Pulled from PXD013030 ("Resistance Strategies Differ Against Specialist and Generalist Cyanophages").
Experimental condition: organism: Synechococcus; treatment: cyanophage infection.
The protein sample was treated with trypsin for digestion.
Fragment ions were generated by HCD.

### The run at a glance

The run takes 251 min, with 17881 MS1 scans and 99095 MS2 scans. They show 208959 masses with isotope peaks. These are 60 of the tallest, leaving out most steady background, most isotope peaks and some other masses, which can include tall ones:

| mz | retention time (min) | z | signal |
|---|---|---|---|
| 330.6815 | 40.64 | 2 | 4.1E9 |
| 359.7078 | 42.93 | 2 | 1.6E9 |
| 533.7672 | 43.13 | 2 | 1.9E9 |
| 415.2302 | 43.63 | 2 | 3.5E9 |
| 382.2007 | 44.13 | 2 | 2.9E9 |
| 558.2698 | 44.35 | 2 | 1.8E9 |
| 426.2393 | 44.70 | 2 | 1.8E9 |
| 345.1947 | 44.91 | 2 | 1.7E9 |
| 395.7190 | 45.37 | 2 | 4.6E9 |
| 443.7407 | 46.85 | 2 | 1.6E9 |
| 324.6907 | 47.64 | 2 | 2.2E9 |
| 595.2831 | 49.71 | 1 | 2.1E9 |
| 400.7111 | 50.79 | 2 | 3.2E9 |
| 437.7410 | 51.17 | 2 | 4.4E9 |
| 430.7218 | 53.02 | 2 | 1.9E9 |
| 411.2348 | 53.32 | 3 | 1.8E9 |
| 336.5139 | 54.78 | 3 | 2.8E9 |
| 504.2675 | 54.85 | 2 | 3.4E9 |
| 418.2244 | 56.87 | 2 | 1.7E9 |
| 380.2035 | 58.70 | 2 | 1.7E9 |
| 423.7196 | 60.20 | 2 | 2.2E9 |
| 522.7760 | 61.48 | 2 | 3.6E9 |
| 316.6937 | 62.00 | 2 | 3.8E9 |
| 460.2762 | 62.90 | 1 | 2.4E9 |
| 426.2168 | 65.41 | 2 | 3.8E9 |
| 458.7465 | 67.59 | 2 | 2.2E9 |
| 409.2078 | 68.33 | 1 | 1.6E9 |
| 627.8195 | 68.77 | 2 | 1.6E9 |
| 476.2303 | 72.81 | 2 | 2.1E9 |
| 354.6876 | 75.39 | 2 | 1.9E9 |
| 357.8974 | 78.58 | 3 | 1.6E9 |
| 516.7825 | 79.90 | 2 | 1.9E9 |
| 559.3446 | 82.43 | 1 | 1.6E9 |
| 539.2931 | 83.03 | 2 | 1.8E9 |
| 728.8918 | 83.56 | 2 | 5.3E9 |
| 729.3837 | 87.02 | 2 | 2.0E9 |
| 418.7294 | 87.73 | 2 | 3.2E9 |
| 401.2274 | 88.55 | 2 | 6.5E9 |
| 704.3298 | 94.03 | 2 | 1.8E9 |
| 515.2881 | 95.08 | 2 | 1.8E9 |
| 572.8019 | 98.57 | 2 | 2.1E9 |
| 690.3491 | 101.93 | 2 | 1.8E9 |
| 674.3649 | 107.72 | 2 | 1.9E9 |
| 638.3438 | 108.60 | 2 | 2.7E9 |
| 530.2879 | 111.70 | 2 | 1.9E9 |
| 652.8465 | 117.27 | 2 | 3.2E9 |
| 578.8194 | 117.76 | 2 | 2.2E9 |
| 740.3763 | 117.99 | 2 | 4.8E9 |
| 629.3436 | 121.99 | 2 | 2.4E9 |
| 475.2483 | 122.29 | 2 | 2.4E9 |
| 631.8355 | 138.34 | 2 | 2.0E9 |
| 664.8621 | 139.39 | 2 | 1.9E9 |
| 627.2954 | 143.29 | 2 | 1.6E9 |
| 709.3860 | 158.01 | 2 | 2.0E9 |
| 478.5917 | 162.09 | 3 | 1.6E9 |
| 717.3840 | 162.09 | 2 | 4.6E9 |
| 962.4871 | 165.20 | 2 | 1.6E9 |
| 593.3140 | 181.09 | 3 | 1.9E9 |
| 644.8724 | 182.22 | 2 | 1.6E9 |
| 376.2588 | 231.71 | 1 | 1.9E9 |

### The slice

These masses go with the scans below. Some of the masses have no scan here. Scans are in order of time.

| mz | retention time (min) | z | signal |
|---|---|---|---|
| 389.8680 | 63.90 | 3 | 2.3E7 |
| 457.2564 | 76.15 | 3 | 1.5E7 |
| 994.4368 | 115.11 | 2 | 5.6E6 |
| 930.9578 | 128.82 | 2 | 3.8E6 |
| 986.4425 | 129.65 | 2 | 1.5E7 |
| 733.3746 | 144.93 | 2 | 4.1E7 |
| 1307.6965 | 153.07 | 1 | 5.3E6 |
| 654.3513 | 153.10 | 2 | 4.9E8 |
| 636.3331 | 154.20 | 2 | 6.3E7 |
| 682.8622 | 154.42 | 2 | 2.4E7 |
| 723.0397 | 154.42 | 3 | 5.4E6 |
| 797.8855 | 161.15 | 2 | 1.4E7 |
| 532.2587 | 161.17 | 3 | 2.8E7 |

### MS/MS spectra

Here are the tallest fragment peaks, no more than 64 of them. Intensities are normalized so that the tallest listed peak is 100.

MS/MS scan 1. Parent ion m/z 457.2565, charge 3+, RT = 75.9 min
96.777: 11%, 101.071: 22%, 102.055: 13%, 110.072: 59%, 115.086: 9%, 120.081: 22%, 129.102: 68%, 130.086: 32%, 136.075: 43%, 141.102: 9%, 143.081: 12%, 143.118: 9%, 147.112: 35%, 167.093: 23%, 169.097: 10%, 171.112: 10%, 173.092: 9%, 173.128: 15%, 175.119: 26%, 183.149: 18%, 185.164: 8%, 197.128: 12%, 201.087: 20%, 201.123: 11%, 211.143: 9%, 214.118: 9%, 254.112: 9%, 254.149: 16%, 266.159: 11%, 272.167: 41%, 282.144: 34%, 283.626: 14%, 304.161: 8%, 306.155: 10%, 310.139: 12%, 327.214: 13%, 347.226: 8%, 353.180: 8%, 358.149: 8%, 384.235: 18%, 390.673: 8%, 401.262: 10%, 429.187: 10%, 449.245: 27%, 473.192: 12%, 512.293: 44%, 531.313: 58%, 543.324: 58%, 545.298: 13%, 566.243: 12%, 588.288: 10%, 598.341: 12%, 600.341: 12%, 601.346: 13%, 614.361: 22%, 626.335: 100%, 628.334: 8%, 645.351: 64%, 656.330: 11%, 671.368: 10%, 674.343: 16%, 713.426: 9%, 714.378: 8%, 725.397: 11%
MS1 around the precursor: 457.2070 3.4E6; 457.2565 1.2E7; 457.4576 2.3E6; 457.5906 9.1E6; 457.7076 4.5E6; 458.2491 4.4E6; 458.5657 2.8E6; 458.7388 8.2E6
Top candidate: (+57.02)-RIGQNVNPSSIK (prob. 70%)
Identified fragments: 147.112: y1, 347.226: y3, 531.313: y5, 266.159: y5++, 645.351: y6, 327.214: b2, 384.235: b3, 512.293: b4, 626.335: b5, 725.397: b6, 129.102: y1-H2O, 130.086: y1-NH3, 628.334: y6-NH3, 598.341: a5, 101.071: Imm-Q

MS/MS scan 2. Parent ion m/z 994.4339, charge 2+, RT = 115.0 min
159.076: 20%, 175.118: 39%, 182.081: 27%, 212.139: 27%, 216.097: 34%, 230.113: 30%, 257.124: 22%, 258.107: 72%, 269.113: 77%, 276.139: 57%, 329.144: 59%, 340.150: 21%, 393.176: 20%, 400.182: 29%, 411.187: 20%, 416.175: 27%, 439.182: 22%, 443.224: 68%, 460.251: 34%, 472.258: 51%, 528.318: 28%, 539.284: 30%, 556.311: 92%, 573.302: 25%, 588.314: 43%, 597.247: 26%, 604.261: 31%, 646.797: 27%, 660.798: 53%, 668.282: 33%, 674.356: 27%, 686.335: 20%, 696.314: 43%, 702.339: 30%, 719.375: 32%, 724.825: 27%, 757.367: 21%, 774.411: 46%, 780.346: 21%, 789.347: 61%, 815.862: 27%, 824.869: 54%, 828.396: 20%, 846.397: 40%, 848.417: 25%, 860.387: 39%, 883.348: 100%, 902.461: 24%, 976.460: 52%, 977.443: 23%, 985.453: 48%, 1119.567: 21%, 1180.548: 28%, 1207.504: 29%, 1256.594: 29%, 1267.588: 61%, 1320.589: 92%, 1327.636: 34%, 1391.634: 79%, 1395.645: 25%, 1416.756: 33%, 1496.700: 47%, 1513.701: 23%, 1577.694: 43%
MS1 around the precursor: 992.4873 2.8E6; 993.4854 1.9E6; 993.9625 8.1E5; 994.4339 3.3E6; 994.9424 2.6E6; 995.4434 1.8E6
Top candidate: KM(+15.99)PVTTGDC(+57.02)SNIAGEAASY (prob. 90%)
Identified fragments: 182.081: y1, 269.113: y2, 340.150: y3, 411.187: y4, 597.247: y6, 668.282: y7, 276.139: b2, 472.258: b4, 573.302: b5, 674.356: b6, 846.397: b8, 1207.504: b11, 604.261: b11++, 1320.589: b12, 660.798: b12++, 1391.634: b13, 696.314: b13++, 724.825: b14++, 1577.694: b15, 789.347: b15++, 824.869: b16++, 860.387: b17++, 393.176: y4-H2O, 212.139: b2-CH4SO, 828.396: b8-H2O, 1256.594: b12-CH4SO, 1327.636: b13-CH4SO, 1513.701: b15-CH4SO, 780.346: b15-H2O++, 815.862: b16-H2O++, 159.076: internal-TG, 230.113: internal-AAS, 258.107: internal-AGE, 329.144: internal-AGEA

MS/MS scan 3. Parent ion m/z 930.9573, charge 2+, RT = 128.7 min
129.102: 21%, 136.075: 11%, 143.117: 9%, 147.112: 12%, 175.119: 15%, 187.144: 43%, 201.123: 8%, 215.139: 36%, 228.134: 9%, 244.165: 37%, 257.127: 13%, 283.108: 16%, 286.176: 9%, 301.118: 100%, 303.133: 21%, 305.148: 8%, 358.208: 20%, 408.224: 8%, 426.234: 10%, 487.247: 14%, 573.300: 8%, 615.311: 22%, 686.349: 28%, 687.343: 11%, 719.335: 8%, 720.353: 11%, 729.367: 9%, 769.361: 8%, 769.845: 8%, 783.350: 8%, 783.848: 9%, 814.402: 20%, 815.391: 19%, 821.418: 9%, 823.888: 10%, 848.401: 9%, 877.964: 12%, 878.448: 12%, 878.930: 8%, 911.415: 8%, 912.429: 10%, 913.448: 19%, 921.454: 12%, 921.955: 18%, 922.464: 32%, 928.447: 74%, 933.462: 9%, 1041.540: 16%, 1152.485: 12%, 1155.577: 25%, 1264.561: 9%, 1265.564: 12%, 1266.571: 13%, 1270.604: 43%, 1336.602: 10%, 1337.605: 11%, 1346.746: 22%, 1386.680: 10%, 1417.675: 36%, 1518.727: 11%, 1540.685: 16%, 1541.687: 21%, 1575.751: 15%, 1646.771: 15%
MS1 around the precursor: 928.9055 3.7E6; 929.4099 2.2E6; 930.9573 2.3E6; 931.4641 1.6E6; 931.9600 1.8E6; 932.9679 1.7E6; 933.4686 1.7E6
Top candidate: TLAGTFDNINQAQENPK (prob. 99%)
Identified fragments: 147.112: y1, 244.165: y2, 358.208: y3, 487.247: y4, 615.311: y5, 686.349: y6, 814.402: y7, 928.447: y8, 1041.540: y9, 1155.577: y10, 1270.604: y11, 1417.675: y12, 1518.727: y13, 1575.751: y14, 1646.771: y15, 823.888: y15++, 215.139: b2, 286.176: b3, 933.462: b9, 129.102: y1-H2O, 911.415: y8-NH3, 815.391: y15-NH3++, 426.234: b5-H2O, 573.300: b6-H2O, 187.144: a2, 921.955: parent-H2O++, 228.134: internal-NI, 922.464: parent-H2O++ iso1

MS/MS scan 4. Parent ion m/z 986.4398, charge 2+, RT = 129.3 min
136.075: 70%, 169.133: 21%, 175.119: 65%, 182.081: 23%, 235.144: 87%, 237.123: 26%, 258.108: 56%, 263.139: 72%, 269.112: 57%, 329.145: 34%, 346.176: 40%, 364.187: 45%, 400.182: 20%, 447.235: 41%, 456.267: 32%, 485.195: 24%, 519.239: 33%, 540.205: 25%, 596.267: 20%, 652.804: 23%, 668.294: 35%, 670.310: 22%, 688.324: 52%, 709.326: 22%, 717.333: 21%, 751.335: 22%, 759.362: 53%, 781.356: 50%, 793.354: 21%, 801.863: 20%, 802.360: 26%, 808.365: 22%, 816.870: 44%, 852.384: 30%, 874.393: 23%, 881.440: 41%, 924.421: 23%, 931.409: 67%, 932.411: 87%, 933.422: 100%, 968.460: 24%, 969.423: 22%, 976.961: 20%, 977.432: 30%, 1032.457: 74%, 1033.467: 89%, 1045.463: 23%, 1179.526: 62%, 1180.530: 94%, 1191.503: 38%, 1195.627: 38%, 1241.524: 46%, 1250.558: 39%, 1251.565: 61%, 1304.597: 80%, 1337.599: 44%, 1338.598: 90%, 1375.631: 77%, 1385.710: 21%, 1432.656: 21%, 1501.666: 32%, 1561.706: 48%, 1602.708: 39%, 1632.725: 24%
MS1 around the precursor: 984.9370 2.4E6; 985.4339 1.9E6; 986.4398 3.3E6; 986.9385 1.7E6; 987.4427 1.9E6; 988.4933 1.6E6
Relative to scan 2, the neutral mass is about 15.99 Da lighter. Recurring here: scan 2's y1, y2 and y7. Moved by the same mass, divided by the ion's charge: that scan's b4 to 456.267, b11 to 1191.503, b11++ to 596.267, b12 to 1304.597, b12++ to 652.804.
Top candidate: KMPVTTGDC(+57.02)SNIAGEAASY (prob. 99%)
Identified fragments: 182.081: y1, 269.112: y2, 668.294: y7, 456.267: b4, 1191.503: b11, 596.267: b11++, 1304.597: b12, 652.804: b12++, 1375.631: b13, 688.324: b13++, 1432.656: b14, 1561.706: b15, 781.356: b15++, 1632.725: b16, 816.870: b16++, 852.384: b17++, 808.365: b16-NH3++, 977.432: parent-H2O++, 258.108: internal-AGE, 329.145: internal-AGEA, 136.075: Imm-Y

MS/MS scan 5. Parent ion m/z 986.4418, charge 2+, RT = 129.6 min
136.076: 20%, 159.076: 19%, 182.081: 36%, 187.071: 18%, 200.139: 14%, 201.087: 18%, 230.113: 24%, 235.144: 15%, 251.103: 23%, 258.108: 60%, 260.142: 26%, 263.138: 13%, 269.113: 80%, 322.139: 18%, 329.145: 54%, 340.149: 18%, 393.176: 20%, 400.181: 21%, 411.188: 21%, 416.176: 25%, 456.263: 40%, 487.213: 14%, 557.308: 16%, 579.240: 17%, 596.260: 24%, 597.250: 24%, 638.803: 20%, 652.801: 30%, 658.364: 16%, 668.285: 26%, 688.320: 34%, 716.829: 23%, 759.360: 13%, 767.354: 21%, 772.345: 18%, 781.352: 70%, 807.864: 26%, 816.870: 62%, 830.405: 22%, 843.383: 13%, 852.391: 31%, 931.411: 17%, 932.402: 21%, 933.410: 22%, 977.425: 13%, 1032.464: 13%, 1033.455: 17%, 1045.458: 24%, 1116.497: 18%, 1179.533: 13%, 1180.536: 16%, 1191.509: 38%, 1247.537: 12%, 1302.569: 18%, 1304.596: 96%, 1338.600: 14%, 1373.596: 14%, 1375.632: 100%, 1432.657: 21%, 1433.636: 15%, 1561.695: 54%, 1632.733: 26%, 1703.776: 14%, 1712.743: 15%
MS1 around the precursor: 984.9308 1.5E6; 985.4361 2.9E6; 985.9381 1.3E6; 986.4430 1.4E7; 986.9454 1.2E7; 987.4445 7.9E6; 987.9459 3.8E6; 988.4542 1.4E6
Same precursor as scan 4 and at about the same time. Shared peaks include that scan's b15, b15++, b16, b16++, b17++, y1, y2 and y7.
Top candidate: KMPVTTGDC(+57.02)SNIAGEAASY (prob. 99%)
Identified fragments: 182.081: y1, 269.113: y2, 340.149: y3, 411.188: y4, 597.250: y6, 668.285: y7, 1712.743: y17, 260.142: b2, 456.263: b4, 557.308: b5, 658.364: b6, 830.405: b8, 1191.509: b11, 596.260: b11++, 1304.596: b12, 652.801: b12++, 1375.632: b13, 688.320: b13++, 1432.657: b14, 716.829: b14++, 1561.695: b15, 781.352: b15++, 1632.733: b16, 816.870: b16++, 1703.776: b17, 852.391: b17++, 251.103: y2-H2O, 322.139: y3-H2O, 393.176: y4-H2O, 579.240: y6-H2O, 487.213: b9-NH3++, 772.345: b15-H2O++, 807.864: b16-H2O++, 843.383: b17-H2O++, 159.076: internal-TG, 187.071: internal-GE, 201.087: internal-EA, 230.113: internal-AAS, 258.108: internal-AGE, 329.145: internal-AGEA, 136.076: Imm-Y

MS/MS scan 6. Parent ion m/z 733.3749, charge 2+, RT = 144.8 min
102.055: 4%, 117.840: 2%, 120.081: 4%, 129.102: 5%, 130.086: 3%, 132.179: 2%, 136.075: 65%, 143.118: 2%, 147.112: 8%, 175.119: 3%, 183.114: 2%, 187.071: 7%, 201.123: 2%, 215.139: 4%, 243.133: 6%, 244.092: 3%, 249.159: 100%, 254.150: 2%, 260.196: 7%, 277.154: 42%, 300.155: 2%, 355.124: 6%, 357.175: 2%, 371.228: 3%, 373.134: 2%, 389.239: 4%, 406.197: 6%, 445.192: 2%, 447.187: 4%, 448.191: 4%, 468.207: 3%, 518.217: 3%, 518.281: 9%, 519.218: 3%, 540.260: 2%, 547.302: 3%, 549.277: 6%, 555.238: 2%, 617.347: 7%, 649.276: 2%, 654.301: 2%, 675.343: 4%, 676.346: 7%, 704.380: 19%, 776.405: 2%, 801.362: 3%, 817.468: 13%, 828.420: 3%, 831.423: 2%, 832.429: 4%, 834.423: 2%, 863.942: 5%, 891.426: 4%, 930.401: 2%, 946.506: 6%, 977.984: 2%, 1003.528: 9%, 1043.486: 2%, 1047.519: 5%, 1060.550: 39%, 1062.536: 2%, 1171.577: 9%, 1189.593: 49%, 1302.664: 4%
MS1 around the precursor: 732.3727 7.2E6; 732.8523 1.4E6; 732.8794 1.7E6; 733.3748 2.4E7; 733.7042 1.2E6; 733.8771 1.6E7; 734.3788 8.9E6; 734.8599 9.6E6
Top candidate: LSAFGVDQVPYNR (prob. 60%)
Identified fragments: 175.119: y1, 549.277: y4, 776.405: y6, 891.426: y7, 1047.519: y9, 201.123: b2, 183.114: b2-H2O, 254.150: b3-H2O, 120.081: Imm-F, 136.075: Imm-Y

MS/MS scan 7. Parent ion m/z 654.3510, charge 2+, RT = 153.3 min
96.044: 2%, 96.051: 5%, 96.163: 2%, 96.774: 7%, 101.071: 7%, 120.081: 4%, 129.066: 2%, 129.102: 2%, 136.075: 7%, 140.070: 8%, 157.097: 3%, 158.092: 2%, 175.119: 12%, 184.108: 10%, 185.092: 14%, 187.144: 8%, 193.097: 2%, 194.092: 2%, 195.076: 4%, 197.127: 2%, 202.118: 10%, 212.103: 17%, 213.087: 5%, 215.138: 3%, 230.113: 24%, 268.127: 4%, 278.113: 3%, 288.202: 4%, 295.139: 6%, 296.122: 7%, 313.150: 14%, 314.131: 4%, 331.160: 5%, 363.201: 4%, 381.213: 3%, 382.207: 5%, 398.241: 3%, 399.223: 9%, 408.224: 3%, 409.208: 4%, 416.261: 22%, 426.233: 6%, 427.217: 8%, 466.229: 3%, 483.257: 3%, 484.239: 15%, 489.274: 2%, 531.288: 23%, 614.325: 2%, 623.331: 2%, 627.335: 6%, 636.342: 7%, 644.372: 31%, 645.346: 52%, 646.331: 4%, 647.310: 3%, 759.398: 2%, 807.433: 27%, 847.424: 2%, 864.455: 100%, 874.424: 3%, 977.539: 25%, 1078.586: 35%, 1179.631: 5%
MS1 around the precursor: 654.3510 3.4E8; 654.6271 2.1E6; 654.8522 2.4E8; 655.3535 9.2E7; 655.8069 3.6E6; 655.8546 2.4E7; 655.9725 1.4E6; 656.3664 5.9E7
Top candidate: QTTLGYIDQLR (prob. 99%)
Identified fragments: 175.119: y1, 288.202: y2, 416.261: y3, 531.288: y4, 644.372: y5, 807.433: y6, 864.455: y7, 977.539: y8, 489.274: y8++, 1078.586: y9, 1179.631: y10, 230.113: b2, 331.160: b3, 158.092: y1-NH3, 847.424: y7-NH3, 212.103: b2-H2O, 213.087: b2-NH3, 313.150: b3-H2O, 314.131: b3-NH3, 426.233: b4-H2O, 427.217: b4-NH3, 483.257: b5-H2O, 484.239: b5-NH3, 759.398: b7-H2O, 874.424: b8-H2O, 101.071: a1, 202.118: a2, 645.346: parent-H2O++, 187.144: internal-TL-CO, 197.127: internal-TL-H2O, 215.138: internal-TL, 136.075: Imm-Y

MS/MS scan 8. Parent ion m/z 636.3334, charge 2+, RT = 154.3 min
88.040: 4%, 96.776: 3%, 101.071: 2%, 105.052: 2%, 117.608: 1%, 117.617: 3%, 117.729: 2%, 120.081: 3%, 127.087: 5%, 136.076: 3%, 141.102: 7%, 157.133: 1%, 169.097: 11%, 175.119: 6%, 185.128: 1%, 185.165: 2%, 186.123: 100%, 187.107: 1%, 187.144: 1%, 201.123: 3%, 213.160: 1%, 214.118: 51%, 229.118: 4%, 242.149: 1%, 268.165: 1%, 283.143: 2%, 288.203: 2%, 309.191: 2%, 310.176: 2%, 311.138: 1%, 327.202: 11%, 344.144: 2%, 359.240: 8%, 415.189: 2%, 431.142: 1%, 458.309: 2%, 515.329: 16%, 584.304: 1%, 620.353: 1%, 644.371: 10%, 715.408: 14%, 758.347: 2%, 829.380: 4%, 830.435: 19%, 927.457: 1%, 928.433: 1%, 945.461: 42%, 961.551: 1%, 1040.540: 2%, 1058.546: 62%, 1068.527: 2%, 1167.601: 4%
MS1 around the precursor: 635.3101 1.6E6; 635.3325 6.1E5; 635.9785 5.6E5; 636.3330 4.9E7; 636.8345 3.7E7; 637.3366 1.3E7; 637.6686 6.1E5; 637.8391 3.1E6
Top candidate: NVLDDAEGVALR (prob. 99%)
Identified fragments: 175.119: y1, 288.203: y2, 359.240: y3, 458.309: y4, 515.329: y5, 644.371: y6, 715.408: y7, 830.435: y8, 945.461: y9, 1058.546: y10, 214.118: b2, 327.202: b3, 927.457: y9-H2O, 928.433: y9-NH3, 1040.540: y10-H2O, 309.191: b3-H2O, 310.176: b3-NH3, 186.123: a2, 157.133: internal-AL-CO, 185.128: internal-AL, 185.165: internal-VL-CO, 201.123: internal-LD-CO, 213.160: internal-VL, 229.118: internal-LD, 344.144: internal-LDD, 431.142: internal-DDAE, 88.040: Imm-D

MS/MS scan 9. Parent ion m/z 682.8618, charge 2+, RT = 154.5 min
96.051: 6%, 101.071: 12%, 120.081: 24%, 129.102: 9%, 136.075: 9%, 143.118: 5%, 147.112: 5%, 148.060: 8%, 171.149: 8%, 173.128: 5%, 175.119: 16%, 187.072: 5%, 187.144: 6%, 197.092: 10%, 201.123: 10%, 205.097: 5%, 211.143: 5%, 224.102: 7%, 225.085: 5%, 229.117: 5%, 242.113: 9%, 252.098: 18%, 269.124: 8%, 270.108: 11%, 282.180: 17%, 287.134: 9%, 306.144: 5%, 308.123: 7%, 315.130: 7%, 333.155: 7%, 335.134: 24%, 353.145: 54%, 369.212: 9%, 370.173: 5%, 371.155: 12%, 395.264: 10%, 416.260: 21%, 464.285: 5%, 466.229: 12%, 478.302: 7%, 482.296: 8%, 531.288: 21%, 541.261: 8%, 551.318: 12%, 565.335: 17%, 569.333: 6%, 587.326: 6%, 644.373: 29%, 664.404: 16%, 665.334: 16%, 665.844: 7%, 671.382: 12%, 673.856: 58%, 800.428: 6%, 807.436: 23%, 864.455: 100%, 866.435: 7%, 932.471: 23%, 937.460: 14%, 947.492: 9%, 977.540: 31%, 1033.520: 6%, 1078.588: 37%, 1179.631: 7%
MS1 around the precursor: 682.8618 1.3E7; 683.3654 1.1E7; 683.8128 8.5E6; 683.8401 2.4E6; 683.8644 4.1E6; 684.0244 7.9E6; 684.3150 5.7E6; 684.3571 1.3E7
Relative to scan 7, the neutral mass is about 57.02 Da heavier. Recurring here: that scan's y3, y4, y5, y6, y7, y8, y9 and y10. Moved by the same mass: that scan's b2 to 287.134.
Top candidate: (+57.02)-QTTLGYIDQLR (prob. 75%)
Identified fragments: 175.119: y1, 416.260: y3, 531.288: y4, 644.373: y5, 807.436: y6, 864.455: y7, 977.540: y8, 1078.588: y9, 1179.631: y10, 287.134: b2, 269.124: b2-H2O, 270.108: b2-NH3, 370.173: b3-H2O, 371.155: b3-NH3, 541.261: b5-NH3, 673.856: parent-H2O++, 201.123: internal-ID-CO, 229.117: internal-ID, 101.071: Imm-Q, 136.075: Imm-Y

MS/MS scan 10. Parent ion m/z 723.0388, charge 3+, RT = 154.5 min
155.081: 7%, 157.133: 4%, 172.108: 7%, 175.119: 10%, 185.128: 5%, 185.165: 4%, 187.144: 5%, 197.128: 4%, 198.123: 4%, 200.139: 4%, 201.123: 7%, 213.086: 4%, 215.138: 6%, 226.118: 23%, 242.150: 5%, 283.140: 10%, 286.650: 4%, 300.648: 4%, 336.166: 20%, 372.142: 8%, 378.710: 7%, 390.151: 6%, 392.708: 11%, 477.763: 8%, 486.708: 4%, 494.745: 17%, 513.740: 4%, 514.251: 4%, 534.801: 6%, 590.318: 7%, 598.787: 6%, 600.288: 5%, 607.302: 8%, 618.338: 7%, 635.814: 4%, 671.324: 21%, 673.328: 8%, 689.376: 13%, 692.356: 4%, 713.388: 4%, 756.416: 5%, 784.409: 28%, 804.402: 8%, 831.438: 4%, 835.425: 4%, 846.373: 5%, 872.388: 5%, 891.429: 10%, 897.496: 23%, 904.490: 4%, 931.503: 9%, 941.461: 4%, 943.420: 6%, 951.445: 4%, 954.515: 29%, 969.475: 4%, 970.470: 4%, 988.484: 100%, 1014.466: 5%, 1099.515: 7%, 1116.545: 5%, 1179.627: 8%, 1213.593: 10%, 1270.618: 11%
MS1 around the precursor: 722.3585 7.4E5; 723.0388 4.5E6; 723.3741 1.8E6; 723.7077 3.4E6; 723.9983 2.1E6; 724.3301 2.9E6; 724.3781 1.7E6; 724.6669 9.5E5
Top candidate: HDHPLAILGPQPSDAGWTVR (prob. 99%)
Identified fragments: 175.119: y1, 618.338: y5, 689.376: y6, 804.402: y7, 891.429: y8, 988.484: y9, 494.745: y9++, 1116.545: y10, 1213.593: y11, 607.302: y11++, 1270.618: y12, 635.814: y12++, 692.356: y13++, 390.151: b3, 600.288: b5, 300.648: b5++, 671.324: b6, 336.166: b6++, 784.409: b7, 392.708: b7++, 897.496: b8, 954.515: b9, 477.763: b9++, 1179.627: b11, 590.318: b11++, 970.470: y9-H2O, 1099.515: y10-NH3, 598.787: y11-NH3++, 372.142: b3-H2O, 756.416: a7, 155.081: internal-GP, 157.133: internal-LA-CO, 185.128: internal-LA, 198.123: internal-PQ-CO, 201.123: internal-TV, 226.118: internal-PQ, 283.140: internal-GPQ

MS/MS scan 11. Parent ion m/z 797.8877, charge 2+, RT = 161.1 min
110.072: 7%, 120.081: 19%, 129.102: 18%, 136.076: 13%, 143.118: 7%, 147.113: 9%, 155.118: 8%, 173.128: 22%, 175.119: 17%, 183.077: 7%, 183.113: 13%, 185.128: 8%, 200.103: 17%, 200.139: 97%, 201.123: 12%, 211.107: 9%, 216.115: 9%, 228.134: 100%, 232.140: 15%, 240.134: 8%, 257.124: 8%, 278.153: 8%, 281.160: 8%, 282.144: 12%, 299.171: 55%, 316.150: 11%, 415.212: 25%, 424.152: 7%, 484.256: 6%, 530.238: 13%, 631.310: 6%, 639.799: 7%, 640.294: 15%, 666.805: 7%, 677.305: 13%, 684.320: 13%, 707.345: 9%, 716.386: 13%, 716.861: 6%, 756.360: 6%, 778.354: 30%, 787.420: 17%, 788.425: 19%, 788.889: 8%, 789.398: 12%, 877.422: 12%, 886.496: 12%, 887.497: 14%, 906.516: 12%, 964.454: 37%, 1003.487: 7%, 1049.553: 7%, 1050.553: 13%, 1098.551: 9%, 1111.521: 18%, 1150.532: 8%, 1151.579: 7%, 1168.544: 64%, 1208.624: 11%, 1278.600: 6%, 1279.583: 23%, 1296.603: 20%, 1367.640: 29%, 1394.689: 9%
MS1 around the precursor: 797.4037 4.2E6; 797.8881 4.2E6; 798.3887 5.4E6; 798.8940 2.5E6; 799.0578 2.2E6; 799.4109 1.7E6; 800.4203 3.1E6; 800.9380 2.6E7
Top candidate: NLAQGFSVTFDHMK (prob. 99%)
Identified fragments: 147.113: y1, 278.153: y2, 415.212: y3, 530.238: y4, 677.305: y5, 778.354: y6, 877.422: y7, 964.454: y8, 1111.521: y9, 1168.544: y10, 1296.603: y11, 1367.640: y12, 684.320: y12++, 228.134: b2, 299.171: b3, 129.102: y1-H2O, 1150.532: y10-H2O, 1278.600: y11-H2O, 1279.583: y11-NH3, 639.799: y11-H2O++, 640.294: y11-NH3++, 211.107: b2-NH3, 281.160: b3-H2O, 282.144: b3-NH3, 200.139: a2, 173.128: internal-VT-CO, 183.113: internal-VT-H2O, 185.128: internal-LA, 200.103: internal-AQ, 201.123: internal-VT, 257.124: internal-AQG, 110.072: Imm-H, 120.081: Imm-F

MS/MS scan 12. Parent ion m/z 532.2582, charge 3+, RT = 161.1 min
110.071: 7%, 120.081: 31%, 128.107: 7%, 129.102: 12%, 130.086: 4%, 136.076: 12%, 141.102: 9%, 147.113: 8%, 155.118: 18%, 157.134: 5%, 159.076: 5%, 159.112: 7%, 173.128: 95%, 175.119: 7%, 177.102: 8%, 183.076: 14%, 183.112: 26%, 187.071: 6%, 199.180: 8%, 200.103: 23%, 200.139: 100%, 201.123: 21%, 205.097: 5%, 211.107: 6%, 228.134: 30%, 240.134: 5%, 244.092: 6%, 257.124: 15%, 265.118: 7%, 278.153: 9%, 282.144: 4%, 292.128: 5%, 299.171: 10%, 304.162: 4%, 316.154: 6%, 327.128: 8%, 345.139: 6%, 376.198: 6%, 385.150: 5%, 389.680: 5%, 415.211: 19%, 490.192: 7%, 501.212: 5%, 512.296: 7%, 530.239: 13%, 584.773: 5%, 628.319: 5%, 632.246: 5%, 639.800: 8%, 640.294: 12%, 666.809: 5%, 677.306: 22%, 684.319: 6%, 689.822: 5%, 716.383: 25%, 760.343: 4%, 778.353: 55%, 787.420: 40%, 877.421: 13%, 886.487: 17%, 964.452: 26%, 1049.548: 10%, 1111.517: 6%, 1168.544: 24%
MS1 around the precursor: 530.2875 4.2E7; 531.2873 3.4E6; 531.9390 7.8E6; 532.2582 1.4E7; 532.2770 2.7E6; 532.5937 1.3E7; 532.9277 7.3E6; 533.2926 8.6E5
The same neutral mass as scan 11, at another charge and at about the same time. Recurring here: scan 11's y4, y5, y6, y7, y8, y9, y10 and y12++.
Top candidate: NLAQGFSVTFDHMK (prob. 90%)
Identified fragments: 147.113: y1, 278.153: y2, 415.211: y3, 530.239: y4, 677.306: y5, 778.353: y6, 389.680: y6++, 877.421: y7, 964.452: y8, 1111.517: y9, 1168.544: y10, 584.773: y10++, 684.319: y12++, 228.134: b2, 299.171: b3, 129.102: y1-H2O, 130.086: y1-NH3, 760.343: y6-H2O, 639.800: y11-H2O++, 640.294: y11-NH3++, 211.107: b2-NH3, 282.144: b3-NH3, 200.139: a2, 173.128: internal-VT-CO, 177.102: internal-GF-CO, 183.112: internal-VT-H2O, 200.103: internal-AQ, 201.123: internal-VT, 205.097: internal-GF, 257.124: internal-AQG, 292.128: internal-GFS, 501.212: internal-TFDH, 110.071: Imm-H, 120.081: Imm-F

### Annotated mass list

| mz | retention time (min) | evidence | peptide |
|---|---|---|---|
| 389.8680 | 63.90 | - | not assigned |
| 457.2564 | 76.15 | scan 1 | (+57.02)-RIGQNVNPSSIK (uncertain) |
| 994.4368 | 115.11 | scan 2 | KM(+15.99)PVTTGDC(+57.02)SNIAGEAASY |
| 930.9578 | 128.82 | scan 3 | TLAGTFDNINQAQENPK |
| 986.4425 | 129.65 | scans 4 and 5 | KMPVTTGDC(+57.02)SNIAGEAASY |
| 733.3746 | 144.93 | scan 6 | LSAFGVDQVPYNR (uncertain) |
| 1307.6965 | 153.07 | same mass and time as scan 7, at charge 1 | QTTLGYIDQLR |
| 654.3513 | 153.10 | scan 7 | QTTLGYIDQLR |
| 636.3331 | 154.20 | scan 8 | NVLDDAEGVALR |
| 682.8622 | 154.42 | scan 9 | (+57.02)-QTTLGYIDQLR (uncertain) |
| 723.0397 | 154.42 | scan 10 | HDHPLAILGPQPSDAGWTVR |
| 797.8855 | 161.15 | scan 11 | NLAQGFSVTFDHMK |
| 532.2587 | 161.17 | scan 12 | NLAQGFSVTFDHMK |